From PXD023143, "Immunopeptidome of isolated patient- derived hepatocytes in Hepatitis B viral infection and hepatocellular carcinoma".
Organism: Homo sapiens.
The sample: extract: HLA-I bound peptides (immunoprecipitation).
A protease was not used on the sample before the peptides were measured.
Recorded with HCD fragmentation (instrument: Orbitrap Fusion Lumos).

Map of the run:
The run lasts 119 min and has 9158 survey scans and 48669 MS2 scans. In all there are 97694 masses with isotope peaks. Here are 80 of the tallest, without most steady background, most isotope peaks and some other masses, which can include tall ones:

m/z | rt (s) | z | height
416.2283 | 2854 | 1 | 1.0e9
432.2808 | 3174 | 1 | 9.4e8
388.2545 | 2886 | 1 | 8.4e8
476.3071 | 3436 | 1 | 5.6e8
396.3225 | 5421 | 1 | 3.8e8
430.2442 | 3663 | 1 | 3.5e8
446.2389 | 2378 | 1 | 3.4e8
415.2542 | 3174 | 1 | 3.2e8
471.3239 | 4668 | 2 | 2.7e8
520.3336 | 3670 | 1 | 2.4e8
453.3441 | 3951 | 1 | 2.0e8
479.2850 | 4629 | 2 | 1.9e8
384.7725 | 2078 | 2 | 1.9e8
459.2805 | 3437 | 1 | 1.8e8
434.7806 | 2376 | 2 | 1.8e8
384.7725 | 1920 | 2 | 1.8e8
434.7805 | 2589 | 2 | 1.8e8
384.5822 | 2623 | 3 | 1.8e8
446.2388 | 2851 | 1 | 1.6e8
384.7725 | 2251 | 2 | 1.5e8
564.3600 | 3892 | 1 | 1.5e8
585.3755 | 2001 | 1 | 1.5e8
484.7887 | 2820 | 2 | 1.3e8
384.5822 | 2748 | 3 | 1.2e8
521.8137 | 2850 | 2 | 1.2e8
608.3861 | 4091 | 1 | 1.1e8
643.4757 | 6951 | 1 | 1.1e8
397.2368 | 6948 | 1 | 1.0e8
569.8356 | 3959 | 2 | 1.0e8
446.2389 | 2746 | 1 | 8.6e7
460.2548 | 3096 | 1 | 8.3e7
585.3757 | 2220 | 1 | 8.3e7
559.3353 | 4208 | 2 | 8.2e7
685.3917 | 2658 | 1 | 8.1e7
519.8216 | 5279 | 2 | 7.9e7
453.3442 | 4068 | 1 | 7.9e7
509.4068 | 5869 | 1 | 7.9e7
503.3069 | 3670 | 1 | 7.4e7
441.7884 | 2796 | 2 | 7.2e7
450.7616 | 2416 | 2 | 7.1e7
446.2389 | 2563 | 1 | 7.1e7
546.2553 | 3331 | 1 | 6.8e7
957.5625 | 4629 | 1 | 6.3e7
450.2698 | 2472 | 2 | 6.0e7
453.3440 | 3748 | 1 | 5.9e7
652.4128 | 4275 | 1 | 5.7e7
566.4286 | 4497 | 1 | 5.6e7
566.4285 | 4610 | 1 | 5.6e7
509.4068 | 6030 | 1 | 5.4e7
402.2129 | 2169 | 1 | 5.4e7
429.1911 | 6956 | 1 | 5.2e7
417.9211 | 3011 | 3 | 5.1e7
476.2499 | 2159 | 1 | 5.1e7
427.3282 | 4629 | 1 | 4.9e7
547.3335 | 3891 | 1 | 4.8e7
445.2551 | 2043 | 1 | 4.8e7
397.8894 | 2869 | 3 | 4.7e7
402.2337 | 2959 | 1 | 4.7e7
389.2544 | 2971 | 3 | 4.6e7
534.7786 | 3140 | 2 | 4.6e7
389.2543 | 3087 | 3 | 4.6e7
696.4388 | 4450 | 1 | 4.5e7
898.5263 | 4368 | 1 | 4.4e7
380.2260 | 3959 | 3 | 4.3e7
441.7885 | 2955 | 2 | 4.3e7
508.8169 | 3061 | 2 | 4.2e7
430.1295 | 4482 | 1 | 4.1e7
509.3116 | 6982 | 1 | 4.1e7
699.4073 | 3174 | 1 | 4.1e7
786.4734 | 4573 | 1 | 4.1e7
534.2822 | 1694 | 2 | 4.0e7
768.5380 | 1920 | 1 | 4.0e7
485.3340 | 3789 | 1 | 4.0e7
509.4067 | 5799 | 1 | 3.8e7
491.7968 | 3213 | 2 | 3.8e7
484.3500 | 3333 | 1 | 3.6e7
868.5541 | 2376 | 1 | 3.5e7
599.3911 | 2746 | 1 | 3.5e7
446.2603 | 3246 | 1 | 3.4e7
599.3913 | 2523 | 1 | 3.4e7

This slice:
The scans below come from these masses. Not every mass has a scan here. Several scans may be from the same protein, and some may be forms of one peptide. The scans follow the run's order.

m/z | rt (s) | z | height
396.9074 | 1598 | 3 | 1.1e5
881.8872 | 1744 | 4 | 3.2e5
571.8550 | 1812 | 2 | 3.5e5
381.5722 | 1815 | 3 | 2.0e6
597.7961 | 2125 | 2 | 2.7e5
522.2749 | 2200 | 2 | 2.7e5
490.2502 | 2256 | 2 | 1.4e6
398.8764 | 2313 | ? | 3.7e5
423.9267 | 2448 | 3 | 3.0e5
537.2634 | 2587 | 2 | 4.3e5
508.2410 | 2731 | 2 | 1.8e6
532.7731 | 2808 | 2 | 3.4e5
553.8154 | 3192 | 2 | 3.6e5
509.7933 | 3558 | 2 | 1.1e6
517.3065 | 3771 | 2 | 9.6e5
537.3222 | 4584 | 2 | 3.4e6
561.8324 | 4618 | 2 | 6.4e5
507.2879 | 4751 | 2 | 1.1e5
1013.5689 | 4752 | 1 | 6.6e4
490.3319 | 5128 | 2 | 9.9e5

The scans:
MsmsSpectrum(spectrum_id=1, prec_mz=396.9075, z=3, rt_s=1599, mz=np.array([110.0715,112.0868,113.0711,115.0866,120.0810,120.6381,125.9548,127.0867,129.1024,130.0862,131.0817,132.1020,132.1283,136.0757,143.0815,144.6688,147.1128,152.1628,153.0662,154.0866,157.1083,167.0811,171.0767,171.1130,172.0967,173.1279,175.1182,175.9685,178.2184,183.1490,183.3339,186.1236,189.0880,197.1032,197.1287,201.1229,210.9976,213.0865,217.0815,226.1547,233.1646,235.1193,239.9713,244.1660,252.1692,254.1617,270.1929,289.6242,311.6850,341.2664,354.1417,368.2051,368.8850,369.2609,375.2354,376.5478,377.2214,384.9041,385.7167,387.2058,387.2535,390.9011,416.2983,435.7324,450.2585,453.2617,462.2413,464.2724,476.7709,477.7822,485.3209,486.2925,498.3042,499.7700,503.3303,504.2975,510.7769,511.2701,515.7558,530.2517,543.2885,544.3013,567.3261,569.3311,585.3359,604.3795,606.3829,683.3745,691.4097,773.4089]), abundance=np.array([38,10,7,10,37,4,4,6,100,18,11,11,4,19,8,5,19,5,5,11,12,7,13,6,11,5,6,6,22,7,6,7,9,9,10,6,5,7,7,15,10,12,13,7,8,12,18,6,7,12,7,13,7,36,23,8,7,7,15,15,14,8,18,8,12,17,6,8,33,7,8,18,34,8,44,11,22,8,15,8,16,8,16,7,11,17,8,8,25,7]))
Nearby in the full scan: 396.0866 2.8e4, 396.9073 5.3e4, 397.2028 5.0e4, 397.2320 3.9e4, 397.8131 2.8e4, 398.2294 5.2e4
Best hit: RLVESTSLRK
Match confidence: confident, 99%
From: DNA mismatch repair protein Mlh1 (MLH1, P40692)
Assignments: 129.1024 [y1-H2O], 503.3303 [y4], 369.2609 [b3], 498.3042 [b4], 691.4097 [y6], 147.1128 [y1], 416.2983 [y3], 130.0862 [y1-NH3], 270.1929 [b2], 604.3795 [y5], 567.3261 [b5-H2O], 341.2664 [a3], 585.3359 [b5], 112.0868 [Imm-R-NH3], 252.1692 [y4^2], 390.9011 [precursor-H2O^3], 485.3209 [y4-H2O], 773.4089 [b7], 127.0867 [b2-NH3^2]

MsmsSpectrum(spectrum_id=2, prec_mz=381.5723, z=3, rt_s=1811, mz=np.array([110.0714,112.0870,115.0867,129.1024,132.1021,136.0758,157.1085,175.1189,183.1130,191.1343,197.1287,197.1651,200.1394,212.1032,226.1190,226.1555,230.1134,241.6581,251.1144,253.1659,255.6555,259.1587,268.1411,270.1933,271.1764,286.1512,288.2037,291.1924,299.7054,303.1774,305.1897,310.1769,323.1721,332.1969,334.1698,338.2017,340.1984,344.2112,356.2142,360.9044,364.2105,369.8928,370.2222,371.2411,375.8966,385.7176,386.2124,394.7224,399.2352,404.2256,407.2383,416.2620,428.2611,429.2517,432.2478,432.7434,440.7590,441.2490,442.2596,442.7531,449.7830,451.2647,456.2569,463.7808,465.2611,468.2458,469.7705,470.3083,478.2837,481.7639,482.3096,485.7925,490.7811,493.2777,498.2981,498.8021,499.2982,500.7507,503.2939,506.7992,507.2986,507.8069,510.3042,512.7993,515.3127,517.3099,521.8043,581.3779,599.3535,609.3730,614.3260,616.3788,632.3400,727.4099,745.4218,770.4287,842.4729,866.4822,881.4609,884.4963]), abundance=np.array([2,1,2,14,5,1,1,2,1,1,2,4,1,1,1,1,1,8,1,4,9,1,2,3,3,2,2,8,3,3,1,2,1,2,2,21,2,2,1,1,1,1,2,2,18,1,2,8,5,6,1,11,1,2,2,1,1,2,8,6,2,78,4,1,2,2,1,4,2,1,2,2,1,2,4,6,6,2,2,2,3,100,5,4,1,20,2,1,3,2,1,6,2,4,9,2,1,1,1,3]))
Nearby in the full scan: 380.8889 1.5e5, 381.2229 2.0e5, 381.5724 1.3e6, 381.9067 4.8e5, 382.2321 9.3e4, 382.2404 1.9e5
Best hit: KIREVTQRL
Match confidence: confident, 99%
From: Apolipoprotein B-100 (APOB, P04114)
Assignments: 507.8069 [y8^2], 451.2647 [y7^2], 517.3099 [y4], 375.8966 [precursor-NH3^3], 416.2620 [y3], 255.6555 [b4-NH3^2], 745.4218 [y6], 442.2596 [y7-H2O^2], 499.2982 [y4-H2O], 498.8021 [y8-H2O^2], 616.3788 [y5], 442.7531 [y7-NH3^2], 510.3042 [b4-NH3], 399.2352 [y3-NH3], 132.1021 [y1], 727.4099 [y6-H2O], 884.4963 [y7-NH3], 271.1764 [y2-NH3], 599.3535 [y5-NH3], 270.1933 [y2-H2O], 609.3730 [b5-NH3], 288.2037 [y2], 386.2124 [TQR internal], 286.1512 [RE internal], 268.1411 [RE-H2O internal], 112.0870 [Imm-R-NH3], 305.1897 [b5-NH3^2], 191.1343 [b3-NH3^2], 364.2105 [y6-H2O^2], 259.1587 [y4^2], 212.1032 [TQ-H2O internal], 428.2611 [b7^2], 230.1134 [TQ internal]

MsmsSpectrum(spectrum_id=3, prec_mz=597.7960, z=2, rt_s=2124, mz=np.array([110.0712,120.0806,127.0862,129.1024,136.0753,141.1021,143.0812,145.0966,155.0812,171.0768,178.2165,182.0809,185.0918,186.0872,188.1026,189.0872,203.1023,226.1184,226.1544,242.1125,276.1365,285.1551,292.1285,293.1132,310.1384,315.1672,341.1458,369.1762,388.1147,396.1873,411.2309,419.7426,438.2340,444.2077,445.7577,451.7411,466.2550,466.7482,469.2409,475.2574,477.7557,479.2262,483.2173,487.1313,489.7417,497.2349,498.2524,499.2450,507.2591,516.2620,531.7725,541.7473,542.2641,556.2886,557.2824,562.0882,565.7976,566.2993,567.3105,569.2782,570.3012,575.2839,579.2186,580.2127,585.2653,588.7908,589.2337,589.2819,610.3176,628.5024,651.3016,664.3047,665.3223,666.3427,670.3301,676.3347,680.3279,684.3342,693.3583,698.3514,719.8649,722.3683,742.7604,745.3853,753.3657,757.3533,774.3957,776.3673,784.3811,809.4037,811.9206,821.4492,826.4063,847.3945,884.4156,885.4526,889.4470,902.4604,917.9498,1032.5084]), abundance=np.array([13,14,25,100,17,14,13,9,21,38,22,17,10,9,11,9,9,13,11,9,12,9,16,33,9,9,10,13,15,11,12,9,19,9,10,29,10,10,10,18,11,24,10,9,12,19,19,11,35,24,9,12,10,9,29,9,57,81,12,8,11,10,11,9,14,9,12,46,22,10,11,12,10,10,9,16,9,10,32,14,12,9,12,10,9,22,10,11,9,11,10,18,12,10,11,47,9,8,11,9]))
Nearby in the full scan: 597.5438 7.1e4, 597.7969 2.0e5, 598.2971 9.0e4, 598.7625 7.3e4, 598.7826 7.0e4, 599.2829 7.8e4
Best hit: [Gln->pyro-Glu]-QEKQLM[Oxidation]KQY
Match confidence: confident, 99%
From: Activating signal cointegrator 1 complex subunit 3 (ASCC3, Q8N3C0)
Assignments: 565.7976 [precursor-CH4SO^2], 885.4526 [b7], 589.2819 [precursor-NH3^2], 507.2591 [b8^2], 293.1132 [y2-NH3], 693.3583 [b6-CH4SO], 479.2262 [b4-H2O], 610.3176 [b5], 757.3533 [b6], 498.2524 [b8-H2O^2], 438.2340 [y3], 497.2349 [b4], 821.4492 [b7-CH4SO], 136.0753 [Imm-Y], 182.0809 [y1], 292.1285 [y2-H2O], 698.3514 [y5], 585.2653 [y4], 369.1762 [b3], 826.4063 [y6], 477.7557 [y7^2], 445.7577 [y7-CH4SO^2], 469.2409 [y7-NH3^2], 588.7908 [precursor-H2O^2], 310.1384 [y2]

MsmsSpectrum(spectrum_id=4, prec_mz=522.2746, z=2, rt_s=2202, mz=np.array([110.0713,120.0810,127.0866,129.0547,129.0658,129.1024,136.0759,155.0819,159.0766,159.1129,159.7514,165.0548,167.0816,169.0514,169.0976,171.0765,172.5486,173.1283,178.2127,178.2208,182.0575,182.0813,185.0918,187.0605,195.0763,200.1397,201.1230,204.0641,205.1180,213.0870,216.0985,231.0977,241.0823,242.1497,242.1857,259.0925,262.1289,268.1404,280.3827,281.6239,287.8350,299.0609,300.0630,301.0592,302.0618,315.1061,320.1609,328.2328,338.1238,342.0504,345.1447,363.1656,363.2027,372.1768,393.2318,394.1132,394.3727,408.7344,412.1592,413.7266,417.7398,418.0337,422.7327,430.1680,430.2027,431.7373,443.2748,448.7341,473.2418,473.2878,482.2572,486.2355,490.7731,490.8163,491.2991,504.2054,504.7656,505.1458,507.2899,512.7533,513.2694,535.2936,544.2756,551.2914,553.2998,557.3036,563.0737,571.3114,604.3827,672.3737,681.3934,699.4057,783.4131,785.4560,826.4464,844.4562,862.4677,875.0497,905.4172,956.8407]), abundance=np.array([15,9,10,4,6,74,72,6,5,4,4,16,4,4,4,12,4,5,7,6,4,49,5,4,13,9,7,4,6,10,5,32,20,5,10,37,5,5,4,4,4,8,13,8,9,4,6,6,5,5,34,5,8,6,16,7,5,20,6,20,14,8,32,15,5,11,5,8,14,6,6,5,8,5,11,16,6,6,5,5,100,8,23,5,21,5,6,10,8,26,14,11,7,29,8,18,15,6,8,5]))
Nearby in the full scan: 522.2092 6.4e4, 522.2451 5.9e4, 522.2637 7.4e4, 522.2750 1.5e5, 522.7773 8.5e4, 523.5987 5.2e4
Best hit: EELKAKYY
Match confidence: confident, 99%
From: Guanylate-binding protein 5 (GBP5, Q96PP8)
Assignments: 513.2694 [precursor-H2O^2], 136.0759 [Imm-Y], 182.0813 [y1], 259.0925 [b2], 345.1447 [y2], 231.0977 [a2], 422.7327 [b7-H2O^2], 785.4560 [y6], 672.3737 [y5], 544.2756 [y4], 553.2998 [b5-H2O], 241.0823 [b2-H2O], 844.4562 [b7-H2O], 393.2318 [y6^2], 862.4677 [b7], 473.2418 [y3], 681.3934 [b6-H2O], 431.7373 [b7^2], 491.2991 [KAKY internal], 699.4057 [b6], 242.1857 [LK internal], 571.3114 [b5], 200.1397 [KA internal], 363.2027 [AKY internal], 328.2328 [KAK internal], 372.1768 [b3], 482.2572 [b4-H2O]

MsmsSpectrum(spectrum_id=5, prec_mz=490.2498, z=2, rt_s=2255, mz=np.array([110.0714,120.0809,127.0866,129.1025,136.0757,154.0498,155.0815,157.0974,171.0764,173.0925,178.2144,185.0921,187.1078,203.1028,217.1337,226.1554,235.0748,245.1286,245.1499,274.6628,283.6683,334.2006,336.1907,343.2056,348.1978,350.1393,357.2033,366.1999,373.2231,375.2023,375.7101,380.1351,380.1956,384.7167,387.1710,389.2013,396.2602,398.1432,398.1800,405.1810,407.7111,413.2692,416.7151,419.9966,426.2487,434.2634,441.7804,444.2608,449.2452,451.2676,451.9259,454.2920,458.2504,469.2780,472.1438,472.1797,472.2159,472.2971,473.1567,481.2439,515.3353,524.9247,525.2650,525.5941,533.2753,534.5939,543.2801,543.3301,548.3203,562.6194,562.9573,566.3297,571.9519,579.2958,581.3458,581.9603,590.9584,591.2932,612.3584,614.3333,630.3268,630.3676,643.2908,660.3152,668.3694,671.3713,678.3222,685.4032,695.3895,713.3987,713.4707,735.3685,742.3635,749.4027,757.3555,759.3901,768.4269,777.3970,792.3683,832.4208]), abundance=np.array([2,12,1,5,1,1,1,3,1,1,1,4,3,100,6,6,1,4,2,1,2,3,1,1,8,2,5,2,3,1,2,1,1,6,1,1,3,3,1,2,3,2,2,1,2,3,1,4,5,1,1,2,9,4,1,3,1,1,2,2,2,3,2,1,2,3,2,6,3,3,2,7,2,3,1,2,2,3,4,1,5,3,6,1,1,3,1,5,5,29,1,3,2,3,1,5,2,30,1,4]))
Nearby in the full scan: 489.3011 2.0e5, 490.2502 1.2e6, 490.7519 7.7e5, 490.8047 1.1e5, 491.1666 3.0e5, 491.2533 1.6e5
Best hit: FPKAVSM[Oxidation]PS
Match confidence: confident, 99%
From: Apolipoprotein B-100 (APOB, P04114)
Assignments: 203.1028 [y2], 777.3970 [b7], 713.3987 [b7-CH4SO], 120.0809 [Imm-F], 458.2504 [precursor-CH4SO^2], 226.1554 [PK internal], 543.3301 [b5], 384.7167 [y8-CH4SO^2], 217.1337 [a2], 630.3268 [PKAVSM[Oxidation] internal], 759.3901 [b7-H2O], 245.1286 [b2], 185.0921 [y2-H2O], 444.2608 [b4], 832.4208 [y8], 373.2231 [b3], 630.3676 [b6], 187.1078 [VS internal], 671.3713 [y7-CH4SO], 407.7111 [y8-H2O^2], 735.3685 [y7], 749.4027 [a7], 396.2602 [PKAV internal], 543.2801 [y6-CH4SO], 515.3353 [a5], 481.2439 [precursor-H2O^2], 416.7151 [y8^2], 768.4269 [y8-CH4SO], 426.2487 [b4-H2O], 405.1810 [AVSM[Oxidation] internal], 350.1393 [y3], 389.2013 [b7^2], 235.0748 [SM[Oxidation] internal], 380.1956 [b7-H2O^2]

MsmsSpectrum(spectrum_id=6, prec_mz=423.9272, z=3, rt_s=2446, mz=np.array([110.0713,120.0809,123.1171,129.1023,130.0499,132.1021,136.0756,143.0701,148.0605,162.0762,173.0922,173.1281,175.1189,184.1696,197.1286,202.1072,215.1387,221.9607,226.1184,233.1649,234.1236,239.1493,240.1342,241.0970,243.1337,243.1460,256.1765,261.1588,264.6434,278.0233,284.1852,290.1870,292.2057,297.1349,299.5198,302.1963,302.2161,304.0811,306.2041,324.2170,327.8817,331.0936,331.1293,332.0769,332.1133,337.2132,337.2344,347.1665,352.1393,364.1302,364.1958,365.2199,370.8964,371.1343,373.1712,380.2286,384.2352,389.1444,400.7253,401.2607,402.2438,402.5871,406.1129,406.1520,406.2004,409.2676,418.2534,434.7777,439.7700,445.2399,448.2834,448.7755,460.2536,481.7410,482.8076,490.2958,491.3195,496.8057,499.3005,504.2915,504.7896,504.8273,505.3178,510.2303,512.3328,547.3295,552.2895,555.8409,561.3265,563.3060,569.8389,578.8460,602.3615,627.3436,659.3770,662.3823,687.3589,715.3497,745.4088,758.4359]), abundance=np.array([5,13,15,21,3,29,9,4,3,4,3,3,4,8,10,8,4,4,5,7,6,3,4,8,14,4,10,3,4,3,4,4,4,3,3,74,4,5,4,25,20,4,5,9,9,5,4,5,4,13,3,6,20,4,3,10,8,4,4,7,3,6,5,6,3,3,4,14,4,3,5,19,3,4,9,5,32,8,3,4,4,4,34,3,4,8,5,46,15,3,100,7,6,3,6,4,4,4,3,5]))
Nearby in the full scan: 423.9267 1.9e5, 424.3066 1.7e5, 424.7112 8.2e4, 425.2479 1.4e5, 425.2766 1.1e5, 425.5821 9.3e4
Best hit: RVQKVRELEL
Match confidence: confident, 99%
From: Major vault protein (MVP, Q14764)
Assignments: 569.8389 [b9^2], 505.3178 [b8^2], 132.1021 [y1], 448.7755 [b7^2], 561.3265 [b9-NH3^2], 243.1337 [y2-H2O], 120.0809 [b2-NH3^2], 256.1765 [b2], 496.8057 [b8-NH3^2], 384.2352 [b3], 659.3770 [y5], 758.4359 [y6], 512.3328 [b4], 418.2534 [precursor-NH3^3], 439.7700 [b7-H2O^2], 306.2041 [b5^2], 239.1493 [b2-NH3]

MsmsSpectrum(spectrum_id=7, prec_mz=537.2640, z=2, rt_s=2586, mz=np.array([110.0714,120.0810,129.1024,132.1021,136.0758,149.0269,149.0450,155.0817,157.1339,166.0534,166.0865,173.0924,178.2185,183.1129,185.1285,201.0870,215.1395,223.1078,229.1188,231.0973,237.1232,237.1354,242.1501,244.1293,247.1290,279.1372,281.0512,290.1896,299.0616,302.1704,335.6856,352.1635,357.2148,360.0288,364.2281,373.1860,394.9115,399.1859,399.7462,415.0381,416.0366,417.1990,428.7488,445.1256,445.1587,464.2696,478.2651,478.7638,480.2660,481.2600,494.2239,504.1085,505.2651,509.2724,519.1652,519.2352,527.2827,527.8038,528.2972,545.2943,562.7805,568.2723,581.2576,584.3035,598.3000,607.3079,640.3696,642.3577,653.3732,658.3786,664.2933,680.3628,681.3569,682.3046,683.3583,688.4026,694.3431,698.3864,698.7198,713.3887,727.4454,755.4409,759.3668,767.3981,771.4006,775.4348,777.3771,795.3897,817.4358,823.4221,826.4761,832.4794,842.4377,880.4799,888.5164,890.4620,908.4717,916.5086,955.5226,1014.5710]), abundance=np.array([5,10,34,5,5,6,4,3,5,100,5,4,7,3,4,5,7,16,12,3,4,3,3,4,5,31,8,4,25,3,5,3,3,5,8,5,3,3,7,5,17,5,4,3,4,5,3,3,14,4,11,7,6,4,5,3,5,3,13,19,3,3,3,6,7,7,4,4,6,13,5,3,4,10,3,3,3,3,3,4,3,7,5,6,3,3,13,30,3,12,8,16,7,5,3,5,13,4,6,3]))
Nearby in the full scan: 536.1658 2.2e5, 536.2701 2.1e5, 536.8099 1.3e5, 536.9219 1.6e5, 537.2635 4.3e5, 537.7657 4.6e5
Best hit: SYKDSTLIM[Oxidation]
Match confidence: confident, 99%
From: 14-3-3 protein eta (YWHAH, Q04917) (or a close relative)
Assignments: 166.0534 [y1], 279.1372 [y2], 795.3897 [b7], 223.1078 [a2], 908.4717 [b8], 777.3771 [b7-H2O], 823.4221 [y7], 494.2239 [b4], 682.3046 [b6], 215.1395 [y2-CH4SO], 767.3981 [a7], 505.2651 [precursor-CH4SO^2], 664.2933 [b6-H2O], 417.1990 [DSTL internal], 890.4620 [b8-H2O], 880.4799 [a8], 136.0758 [Imm-Y], 581.2576 [b5], 302.1704 [STL internal]

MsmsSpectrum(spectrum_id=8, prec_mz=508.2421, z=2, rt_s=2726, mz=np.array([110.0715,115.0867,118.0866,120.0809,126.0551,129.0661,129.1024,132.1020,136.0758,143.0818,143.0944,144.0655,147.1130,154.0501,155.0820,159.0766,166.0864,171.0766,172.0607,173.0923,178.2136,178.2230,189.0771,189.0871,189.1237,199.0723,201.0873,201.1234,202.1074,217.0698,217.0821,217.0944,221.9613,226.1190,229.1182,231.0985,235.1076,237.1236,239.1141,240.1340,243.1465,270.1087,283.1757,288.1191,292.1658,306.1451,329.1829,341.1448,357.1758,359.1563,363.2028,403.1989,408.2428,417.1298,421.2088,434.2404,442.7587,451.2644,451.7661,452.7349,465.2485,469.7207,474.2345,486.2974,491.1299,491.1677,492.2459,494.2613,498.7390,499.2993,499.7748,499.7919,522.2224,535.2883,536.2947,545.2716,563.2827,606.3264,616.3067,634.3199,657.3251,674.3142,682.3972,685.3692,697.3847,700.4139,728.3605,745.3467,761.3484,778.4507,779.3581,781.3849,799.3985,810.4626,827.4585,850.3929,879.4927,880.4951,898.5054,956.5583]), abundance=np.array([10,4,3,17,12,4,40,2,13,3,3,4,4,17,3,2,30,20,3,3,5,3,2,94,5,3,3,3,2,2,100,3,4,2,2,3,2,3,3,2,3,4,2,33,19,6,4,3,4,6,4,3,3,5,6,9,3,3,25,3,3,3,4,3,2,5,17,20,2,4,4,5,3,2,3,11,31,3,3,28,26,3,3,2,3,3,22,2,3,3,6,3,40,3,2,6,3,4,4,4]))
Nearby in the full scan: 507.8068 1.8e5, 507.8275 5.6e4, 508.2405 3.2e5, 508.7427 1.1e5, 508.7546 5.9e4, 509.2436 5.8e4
Best hit: SEAAYKEAF
Match confidence: confident, 99%
From: 14-3-3 protein eta (YWHAH, Q04917)
Assignments: 217.0821 [b2], 189.0871 [a2], 799.3985 [y7], 288.1191 [b3], 166.0864 [y1], 657.3251 [y5], 728.3605 [y6], 494.2613 [y4], 292.1658 [YK internal], 492.2459 [AYKE internal], 120.0809 [Imm-F], 136.0758 [Imm-Y], 434.2404 [AAYK internal], 779.3581 [b7], 359.1563 [b4], 306.1451 [AAY internal], 421.2088 [YKE internal], 850.3929 [b8], 270.1087 [b3-H2O], 363.2028 [AYK internal], 115.0867 [AA-CO internal], 329.1829 [KEA internal], 522.2224 [b5], 237.1236 [y2], 143.0818 [AA internal], 781.3849 [y7-H2O], 201.0873 [EA internal], 341.1448 [b4-H2O], 173.0923 [EA-CO internal], 761.3484 [b7-H2O], 199.0723 [b2-H2O], 403.1989 [YKE-H2O internal], 235.1076 [AY internal]

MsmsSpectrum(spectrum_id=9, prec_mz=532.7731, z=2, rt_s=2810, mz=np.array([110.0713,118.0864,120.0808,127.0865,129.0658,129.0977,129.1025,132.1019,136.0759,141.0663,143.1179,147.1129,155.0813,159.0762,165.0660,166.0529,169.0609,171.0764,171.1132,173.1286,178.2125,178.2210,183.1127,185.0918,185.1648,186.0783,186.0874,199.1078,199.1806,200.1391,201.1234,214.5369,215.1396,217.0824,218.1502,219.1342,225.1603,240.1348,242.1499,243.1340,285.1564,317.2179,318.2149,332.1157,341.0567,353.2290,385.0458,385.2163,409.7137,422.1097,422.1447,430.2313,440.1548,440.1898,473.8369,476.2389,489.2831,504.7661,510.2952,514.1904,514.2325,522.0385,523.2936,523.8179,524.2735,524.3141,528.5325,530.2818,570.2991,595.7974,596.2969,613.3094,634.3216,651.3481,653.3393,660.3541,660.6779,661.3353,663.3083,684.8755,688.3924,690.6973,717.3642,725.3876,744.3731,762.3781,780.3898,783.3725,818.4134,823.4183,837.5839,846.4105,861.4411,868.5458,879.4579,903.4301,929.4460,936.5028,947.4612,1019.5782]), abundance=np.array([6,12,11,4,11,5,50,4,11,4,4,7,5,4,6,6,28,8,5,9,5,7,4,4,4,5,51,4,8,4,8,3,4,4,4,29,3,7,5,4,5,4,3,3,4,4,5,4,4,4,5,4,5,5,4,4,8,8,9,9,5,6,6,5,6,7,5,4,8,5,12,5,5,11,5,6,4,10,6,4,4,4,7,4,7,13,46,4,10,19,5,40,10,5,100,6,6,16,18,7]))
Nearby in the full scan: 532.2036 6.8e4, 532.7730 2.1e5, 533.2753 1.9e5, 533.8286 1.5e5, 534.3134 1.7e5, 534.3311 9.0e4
Best hit: GQVERFETV
Match confidence: confident, 99%
From: Interleukin-6 receptor subunit beta (IL6ST, P40189)
Assignments: 879.4579 [y7], 186.0874 [b2], 780.3898 [y6], 846.4105 [b7], 219.1342 [y2], 169.0609 [b2-NH3], 947.4612 [b8], 762.3781 [y6-H2O], 118.0864 [y1], 120.0808 [Imm-F], 651.3481 [y5], 861.4411 [y7-H2O], 818.4134 [a7], 201.1234 [y2-H2O], 570.2991 [b5], 717.3642 [b6], 929.4460 [b8-H2O], 285.1564 [b3], 634.3216 [y5-NH3]
Likely interfering peptide: KLYDIDVAK [z=2] - 147.1129 [y1], 218.1502 [y2], 317.2179 [y3], 660.3541 [y6], 823.4183 [y7], 936.5028 [y8]

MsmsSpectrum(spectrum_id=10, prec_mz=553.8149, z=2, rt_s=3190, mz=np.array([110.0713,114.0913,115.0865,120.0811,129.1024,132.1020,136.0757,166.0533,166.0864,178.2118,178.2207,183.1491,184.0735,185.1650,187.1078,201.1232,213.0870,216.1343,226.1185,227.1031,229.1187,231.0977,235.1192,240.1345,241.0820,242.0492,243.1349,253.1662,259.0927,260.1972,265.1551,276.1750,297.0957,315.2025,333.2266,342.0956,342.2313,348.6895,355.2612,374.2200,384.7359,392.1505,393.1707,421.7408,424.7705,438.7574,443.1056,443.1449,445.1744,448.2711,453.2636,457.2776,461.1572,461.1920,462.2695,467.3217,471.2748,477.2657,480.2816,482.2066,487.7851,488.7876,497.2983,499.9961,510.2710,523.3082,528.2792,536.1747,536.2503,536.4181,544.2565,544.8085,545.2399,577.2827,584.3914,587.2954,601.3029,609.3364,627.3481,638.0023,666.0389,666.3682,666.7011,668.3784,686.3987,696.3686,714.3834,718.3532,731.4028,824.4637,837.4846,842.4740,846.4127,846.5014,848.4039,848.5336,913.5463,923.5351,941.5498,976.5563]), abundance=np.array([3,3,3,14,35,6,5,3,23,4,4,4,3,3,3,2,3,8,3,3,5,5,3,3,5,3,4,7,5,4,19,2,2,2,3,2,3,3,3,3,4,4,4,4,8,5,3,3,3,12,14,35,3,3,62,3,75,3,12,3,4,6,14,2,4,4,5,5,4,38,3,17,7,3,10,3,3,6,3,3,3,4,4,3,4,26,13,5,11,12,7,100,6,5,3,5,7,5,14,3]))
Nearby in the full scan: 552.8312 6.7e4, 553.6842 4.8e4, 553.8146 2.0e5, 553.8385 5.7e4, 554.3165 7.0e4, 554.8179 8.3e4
Best hit: EELRVSKVF
Match confidence: confident, 99%
From: EPM2A-interacting protein 1 (EPM2AIP1, Q7L775)
Assignments: 842.4740 [b7], 471.2748 [b8^2], 462.2695 [y4-H2O], 696.3686 [b6-H2O], 166.0864 [y1], 265.1551 [y2], 544.8085 [precursor-H2O^2], 941.5498 [b8], 120.0811 [Imm-F], 714.3834 [b6], 824.4637 [b7-H2O], 480.2816 [y4], 216.1343 [SK internal], 424.7705 [y7^2], 913.5463 [a8], 609.3364 [b5-H2O], 231.0977 [a2], 848.5336 [y7], 528.2792 [b4], 241.0820 [b2-H2O], 923.5351 [b8-H2O], 259.0927 [b2], 510.2710 [b4-H2O], 421.7408 [b7^2], 243.1349 [EL internal], 348.6895 [b6-H2O^2], 187.1078 [VS internal], 627.3481 [b5], 315.2025 [VSK internal]

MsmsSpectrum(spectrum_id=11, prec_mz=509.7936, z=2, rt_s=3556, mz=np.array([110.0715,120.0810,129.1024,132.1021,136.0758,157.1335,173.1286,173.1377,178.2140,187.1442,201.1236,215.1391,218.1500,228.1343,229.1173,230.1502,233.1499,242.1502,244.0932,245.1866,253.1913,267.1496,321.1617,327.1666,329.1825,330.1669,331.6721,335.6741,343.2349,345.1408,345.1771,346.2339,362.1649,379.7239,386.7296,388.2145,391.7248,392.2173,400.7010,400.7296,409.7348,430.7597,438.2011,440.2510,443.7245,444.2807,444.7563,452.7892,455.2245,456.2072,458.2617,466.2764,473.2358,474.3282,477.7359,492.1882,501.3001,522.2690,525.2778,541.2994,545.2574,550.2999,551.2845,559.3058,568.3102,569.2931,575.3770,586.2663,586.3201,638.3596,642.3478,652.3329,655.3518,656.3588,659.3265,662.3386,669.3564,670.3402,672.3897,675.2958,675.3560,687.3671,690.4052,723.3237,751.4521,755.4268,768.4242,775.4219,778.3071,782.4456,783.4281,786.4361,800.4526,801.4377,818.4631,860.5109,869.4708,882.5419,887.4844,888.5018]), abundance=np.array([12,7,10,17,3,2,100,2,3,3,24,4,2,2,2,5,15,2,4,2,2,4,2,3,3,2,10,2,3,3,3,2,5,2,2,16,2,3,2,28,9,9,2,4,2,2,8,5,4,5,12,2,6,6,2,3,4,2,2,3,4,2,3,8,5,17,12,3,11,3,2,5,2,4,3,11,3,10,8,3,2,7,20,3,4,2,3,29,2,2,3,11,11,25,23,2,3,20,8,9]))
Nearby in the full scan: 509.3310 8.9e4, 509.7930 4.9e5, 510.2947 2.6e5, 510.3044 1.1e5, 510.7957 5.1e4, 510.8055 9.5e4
Best hit: SLQDTKITL
Match confidence: confident, 99%
From: Apolipoprotein B-100 (APOB, P04114)
Assignments: 173.1286 [a2], 400.7296 [y7-H2O^2], 801.4377 [y7-NH3], 201.1236 [b2], 818.4631 [y7], 690.4052 [y6], 132.1021 [y1], 233.1499 [y2], 575.3770 [y5], 458.2617 [DTKI internal], 800.4526 [y7-H2O], 786.4361 [b7], 409.7348 [y7^2], 672.3897 [y6-H2O], 887.4844 [b8], 474.3282 [y4], 473.2358 [QDTK internal], 230.1502 [TK internal], 244.0932 [QD internal], 215.1391 [y2-H2O], 545.2574 [b5], 343.2349 [TKI internal], 329.1825 [b3], 768.4242 [b7-H2O], 327.1666 [DTK-H2O internal], 345.1408 [QDT internal], 345.1771 [DTK internal], 869.4708 [b8-H2O], 346.2339 [y3], 242.1502 [LQ internal], 466.2764 [y8^2], 444.2807 [TKIT internal]

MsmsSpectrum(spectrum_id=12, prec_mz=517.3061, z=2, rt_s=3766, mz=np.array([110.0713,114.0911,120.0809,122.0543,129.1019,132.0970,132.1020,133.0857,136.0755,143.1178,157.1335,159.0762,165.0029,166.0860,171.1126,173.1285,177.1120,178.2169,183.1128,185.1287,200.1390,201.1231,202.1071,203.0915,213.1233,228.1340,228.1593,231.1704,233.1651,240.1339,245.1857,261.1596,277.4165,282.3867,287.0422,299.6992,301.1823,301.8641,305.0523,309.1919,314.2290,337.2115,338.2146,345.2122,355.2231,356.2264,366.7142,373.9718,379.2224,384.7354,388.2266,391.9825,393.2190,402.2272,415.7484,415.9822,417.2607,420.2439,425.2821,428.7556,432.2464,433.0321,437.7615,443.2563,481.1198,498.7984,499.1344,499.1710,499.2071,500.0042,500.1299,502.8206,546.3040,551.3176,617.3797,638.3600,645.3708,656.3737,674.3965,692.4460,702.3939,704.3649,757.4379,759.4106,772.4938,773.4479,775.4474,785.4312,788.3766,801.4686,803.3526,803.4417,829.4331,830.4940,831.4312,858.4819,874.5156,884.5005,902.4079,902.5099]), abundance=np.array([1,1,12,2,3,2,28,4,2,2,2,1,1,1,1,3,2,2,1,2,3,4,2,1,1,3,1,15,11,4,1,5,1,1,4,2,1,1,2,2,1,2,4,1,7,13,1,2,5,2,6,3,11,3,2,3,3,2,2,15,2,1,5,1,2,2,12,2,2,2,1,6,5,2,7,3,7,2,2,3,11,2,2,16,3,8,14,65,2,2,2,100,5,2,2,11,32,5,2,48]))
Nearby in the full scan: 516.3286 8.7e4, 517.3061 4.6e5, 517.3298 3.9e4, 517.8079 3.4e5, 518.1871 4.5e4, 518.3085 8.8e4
Best hit: FIREVGTVL
Match confidence: confident, 99%
From: Apolipoprotein B-100 (APOB, P04114)
Assignments: 803.4417 [b7], 785.4312 [b7-H2O], 902.5099 [b8], 874.5156 [a8], 132.1020 [y1], 231.1704 [y2], 775.4474 [a7], 120.0809 [Imm-F], 702.3939 [b6], 233.1651 [a2], 393.2190 [b7-H2O^2], 773.4479 [y7], 645.3708 [b5], 617.3797 [a5], 546.3040 [b4], 884.5005 [b8-H2O], 261.1596 [b2], 201.1231 [TV internal], 402.2272 [b7^2], 173.1285 [TV-CO internal], 417.2607 [b3], 674.3965 [a6], 114.0911 [y1-H2O], 159.0762 [GT internal], 183.1128 [TV-H2O internal]

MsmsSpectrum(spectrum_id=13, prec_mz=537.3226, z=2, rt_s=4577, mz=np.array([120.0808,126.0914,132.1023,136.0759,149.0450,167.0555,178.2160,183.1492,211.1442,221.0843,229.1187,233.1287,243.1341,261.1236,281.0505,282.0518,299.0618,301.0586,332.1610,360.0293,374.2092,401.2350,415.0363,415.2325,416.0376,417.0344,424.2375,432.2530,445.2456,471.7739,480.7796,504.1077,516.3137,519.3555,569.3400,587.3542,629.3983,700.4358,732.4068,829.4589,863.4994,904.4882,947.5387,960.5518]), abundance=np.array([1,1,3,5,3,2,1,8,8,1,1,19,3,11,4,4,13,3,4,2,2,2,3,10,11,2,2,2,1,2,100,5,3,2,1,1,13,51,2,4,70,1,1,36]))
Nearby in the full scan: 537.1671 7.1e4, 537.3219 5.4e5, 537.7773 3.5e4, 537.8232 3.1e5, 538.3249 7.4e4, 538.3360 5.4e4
Best hit: IPYALRVEL
Match confidence: confident, 99%
From: Fibrinogen gamma chain (FGG, P02679)
Assignments: 480.7796 [y8^2], 863.4994 [y7], 700.4358 [y6], 960.5518 [y8], 233.1287 [PY-CO internal], 629.3983 [y5], 261.1236 [PY internal], 183.1492 [a2], 211.1442 [b2], 136.0759 [Imm-Y], 332.1610 [PYA internal], 132.1023 [y1], 516.3137 [y4], 243.1341 [y2-H2O], 432.2530 [y7^2], 471.7739 [b8^2], 374.2092 [b3], 445.2456 [b4], 229.1187 [VE internal]

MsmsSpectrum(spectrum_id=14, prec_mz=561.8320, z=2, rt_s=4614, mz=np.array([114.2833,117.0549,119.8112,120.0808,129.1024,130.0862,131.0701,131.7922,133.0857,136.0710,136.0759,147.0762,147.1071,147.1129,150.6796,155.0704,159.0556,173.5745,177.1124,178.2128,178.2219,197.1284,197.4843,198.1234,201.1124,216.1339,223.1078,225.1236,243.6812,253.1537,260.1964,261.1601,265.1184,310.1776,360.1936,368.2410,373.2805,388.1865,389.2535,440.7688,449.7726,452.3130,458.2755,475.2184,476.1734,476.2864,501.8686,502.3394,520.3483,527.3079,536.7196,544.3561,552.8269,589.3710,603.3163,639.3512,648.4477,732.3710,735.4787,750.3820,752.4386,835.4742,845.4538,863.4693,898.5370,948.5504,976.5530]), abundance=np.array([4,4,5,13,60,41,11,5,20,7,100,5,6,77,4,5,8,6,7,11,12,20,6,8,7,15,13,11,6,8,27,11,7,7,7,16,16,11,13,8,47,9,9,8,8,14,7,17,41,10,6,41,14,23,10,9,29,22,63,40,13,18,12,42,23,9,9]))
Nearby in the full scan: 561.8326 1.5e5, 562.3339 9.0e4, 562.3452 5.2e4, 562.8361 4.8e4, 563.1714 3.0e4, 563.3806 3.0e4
Best hit: [Gln->pyro-Glu]-QLYSKFLLK
Match confidence: confident, 99%
From: Apolipoprotein B-100 (APOB, P04114)
Assignments: 136.0759 [Imm-Y], 147.1129 [y1], 735.4787 [y6], 129.1024 [y1-H2O], 449.7726 [y7^2], 863.4693 [b7], 130.0862 [y1-NH3], 520.3483 [y4], 750.3820 [b6], 648.4477 [y5], 260.1964 [y2], 898.5370 [y7], 732.3710 [b6-H2O], 197.1284 [a2], 835.4742 [a7], 502.3394 [y4-H2O], 373.2805 [y3], 368.2410 [y6^2], 216.1339 [SK internal], 476.2864 [SKFL internal], 552.8269 [precursor-H2O^2], 389.2535 [KFL internal], 120.0808 [Imm-F], 845.4538 [b7-H2O], 225.1236 [b2], 388.1865 [b3], 261.1601 [FL internal], 603.3163 [b5], 948.5504 [a8], 976.5530 [b8], 475.2184 [b4], 440.7688 [y7-H2O^2], 198.1234 [SK-H2O internal], 360.1936 [a3]

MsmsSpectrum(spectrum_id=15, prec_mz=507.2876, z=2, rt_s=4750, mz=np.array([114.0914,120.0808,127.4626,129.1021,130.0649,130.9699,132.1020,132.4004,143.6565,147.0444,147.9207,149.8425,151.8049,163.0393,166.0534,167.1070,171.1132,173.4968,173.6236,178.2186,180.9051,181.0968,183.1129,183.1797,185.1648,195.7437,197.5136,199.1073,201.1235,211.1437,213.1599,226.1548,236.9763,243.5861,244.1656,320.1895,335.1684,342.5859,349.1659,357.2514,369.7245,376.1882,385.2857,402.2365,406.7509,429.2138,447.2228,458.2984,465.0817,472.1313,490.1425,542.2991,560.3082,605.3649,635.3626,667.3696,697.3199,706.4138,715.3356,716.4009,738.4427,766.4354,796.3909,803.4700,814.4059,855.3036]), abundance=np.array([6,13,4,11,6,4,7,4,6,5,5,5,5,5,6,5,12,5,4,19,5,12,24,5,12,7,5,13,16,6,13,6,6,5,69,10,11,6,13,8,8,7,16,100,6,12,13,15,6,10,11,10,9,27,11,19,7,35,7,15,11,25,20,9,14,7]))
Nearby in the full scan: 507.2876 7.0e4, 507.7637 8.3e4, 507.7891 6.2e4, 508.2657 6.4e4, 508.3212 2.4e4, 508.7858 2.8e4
Best hit: [Gln->pyro-Glu]-QVPTFTIPK
Match confidence: confident, 99%
From: Apolipoprotein B-100 (APOB, P04114)
Assignments: 402.2365 [y7^2], 244.1656 [y2], 706.4138 [y6], 605.3649 [y5], 183.1129 [a2], 458.2984 [y4], 120.0808 [Imm-F], 447.2228 [PTFT internal], 129.1021 [y1-H2O], 803.4700 [y7], 560.3082 [PTFTI internal], 357.2514 [y3], 226.1548 [y2-H2O]

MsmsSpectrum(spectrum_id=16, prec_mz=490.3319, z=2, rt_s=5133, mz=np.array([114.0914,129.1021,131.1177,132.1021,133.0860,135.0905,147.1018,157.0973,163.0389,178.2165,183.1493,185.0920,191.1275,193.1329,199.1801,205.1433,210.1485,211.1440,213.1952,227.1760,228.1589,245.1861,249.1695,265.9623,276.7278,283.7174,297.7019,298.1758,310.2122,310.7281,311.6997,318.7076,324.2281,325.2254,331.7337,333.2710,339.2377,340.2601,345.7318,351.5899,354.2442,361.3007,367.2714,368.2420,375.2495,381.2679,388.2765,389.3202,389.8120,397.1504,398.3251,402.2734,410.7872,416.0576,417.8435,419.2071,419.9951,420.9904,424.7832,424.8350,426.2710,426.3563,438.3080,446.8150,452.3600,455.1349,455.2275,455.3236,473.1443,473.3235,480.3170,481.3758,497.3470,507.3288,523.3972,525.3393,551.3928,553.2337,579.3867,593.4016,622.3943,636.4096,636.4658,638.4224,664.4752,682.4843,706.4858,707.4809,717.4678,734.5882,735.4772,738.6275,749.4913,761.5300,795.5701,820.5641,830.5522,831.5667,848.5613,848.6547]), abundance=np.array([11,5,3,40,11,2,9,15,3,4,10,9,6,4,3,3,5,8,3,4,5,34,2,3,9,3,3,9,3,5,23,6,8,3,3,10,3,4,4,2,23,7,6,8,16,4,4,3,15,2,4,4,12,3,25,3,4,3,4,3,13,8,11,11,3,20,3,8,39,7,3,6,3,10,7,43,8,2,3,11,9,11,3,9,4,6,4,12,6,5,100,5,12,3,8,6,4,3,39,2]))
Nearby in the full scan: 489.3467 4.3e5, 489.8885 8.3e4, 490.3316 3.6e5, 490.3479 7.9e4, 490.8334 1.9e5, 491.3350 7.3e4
Best hit: SPIKVPLLL
Match confidence: confident, 99%
From: Apolipoprotein B-100 (APOB, P04114)
Assignments: 735.4772 [b7], 525.3393 [b5], 132.1021 [y1], 848.5613 [b8], 245.1861 [y2], 311.6997 [b6^2], 157.0973 [a2], 426.2710 [b4], 707.4809 [a7], 446.8150 [y8^2], 114.0914 [y1-H2O], 438.3080 [PIKV internal], 183.1493 [PI-CO internal], 507.3288 [b5-H2O], 622.3943 [b6], 298.1758 [b3], 185.0920 [b2], 368.2420 [b7^2], 795.5701 [y7], 324.2281 [PLL internal], 211.1440 [PI internal], 455.3236 [y4], 682.4843 [y6], 820.5641 [a8], 717.4678 [b7-H2O], 227.1760 [y2-H2O], 424.7832 [b8^2], 830.5522 [b8-H2O], 340.2601 [y3-H2O], 497.3470 [a5], 325.2254 [KVP internal], 339.2377 [PIK internal], 310.2122 [VPL internal]

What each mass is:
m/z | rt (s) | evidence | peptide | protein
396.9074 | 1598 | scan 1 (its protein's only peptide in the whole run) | RLVESTSLRK | MLH1 (rests on one peptide)
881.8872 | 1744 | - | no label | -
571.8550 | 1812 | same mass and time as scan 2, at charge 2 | KIREVTQRL | APOB
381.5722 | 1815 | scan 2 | KIREVTQRL | APOB
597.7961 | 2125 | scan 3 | [Gln->pyro-Glu]-QEKQLM[Oxidation]KQY | ASCC3
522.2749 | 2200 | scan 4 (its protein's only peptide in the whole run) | EELKAKYY | GBP5 (rests on one peptide)
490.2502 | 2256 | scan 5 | FPKAVSM[Oxidation]PS | APOB
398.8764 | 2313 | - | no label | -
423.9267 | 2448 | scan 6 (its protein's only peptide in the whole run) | RVQKVRELEL | MVP (rests on one peptide)
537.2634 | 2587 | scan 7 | SYKDSTLIM[Oxidation] | YWHAH (or a close relative)
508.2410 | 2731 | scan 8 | SEAAYKEAF | YWHAH
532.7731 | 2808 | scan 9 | GQVERFETV | IL6ST
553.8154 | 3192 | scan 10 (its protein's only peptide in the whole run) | EELRVSKVF | EPM2AIP1 (rests on one peptide)
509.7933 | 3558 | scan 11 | SLQDTKITL | APOB
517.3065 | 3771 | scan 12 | FIREVGTVL | APOB
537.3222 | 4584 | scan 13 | IPYALRVEL | FGG
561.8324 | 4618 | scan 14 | [Gln->pyro-Glu]-QLYSKFLLK | APOB
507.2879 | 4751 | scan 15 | [Gln->pyro-Glu]-QVPTFTIPK | APOB
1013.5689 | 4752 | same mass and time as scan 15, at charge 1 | [Gln->pyro-Glu]-QVPTFTIPK | APOB
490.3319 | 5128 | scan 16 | SPIKVPLLL | APOB

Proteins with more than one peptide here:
- Scans 2, 5, 11, 12, 14, 15 and 16: 7 peptides of Apolipoprotein B-100 (APOB, P04114). These scans cover residues 1336-1344, 1926-1934, 2022-2030, 2442-2450, 2483-2491, 3274-3282 and 4220-4228 of its 4563 residues.
- Scans 7 and 8: 2 peptides of 14-3-3 protein eta (YWHAH, Q04917). These scans cover residues 150-158 and 215-223 of its 246 residues. 1 of the peptides could also come from a close relative.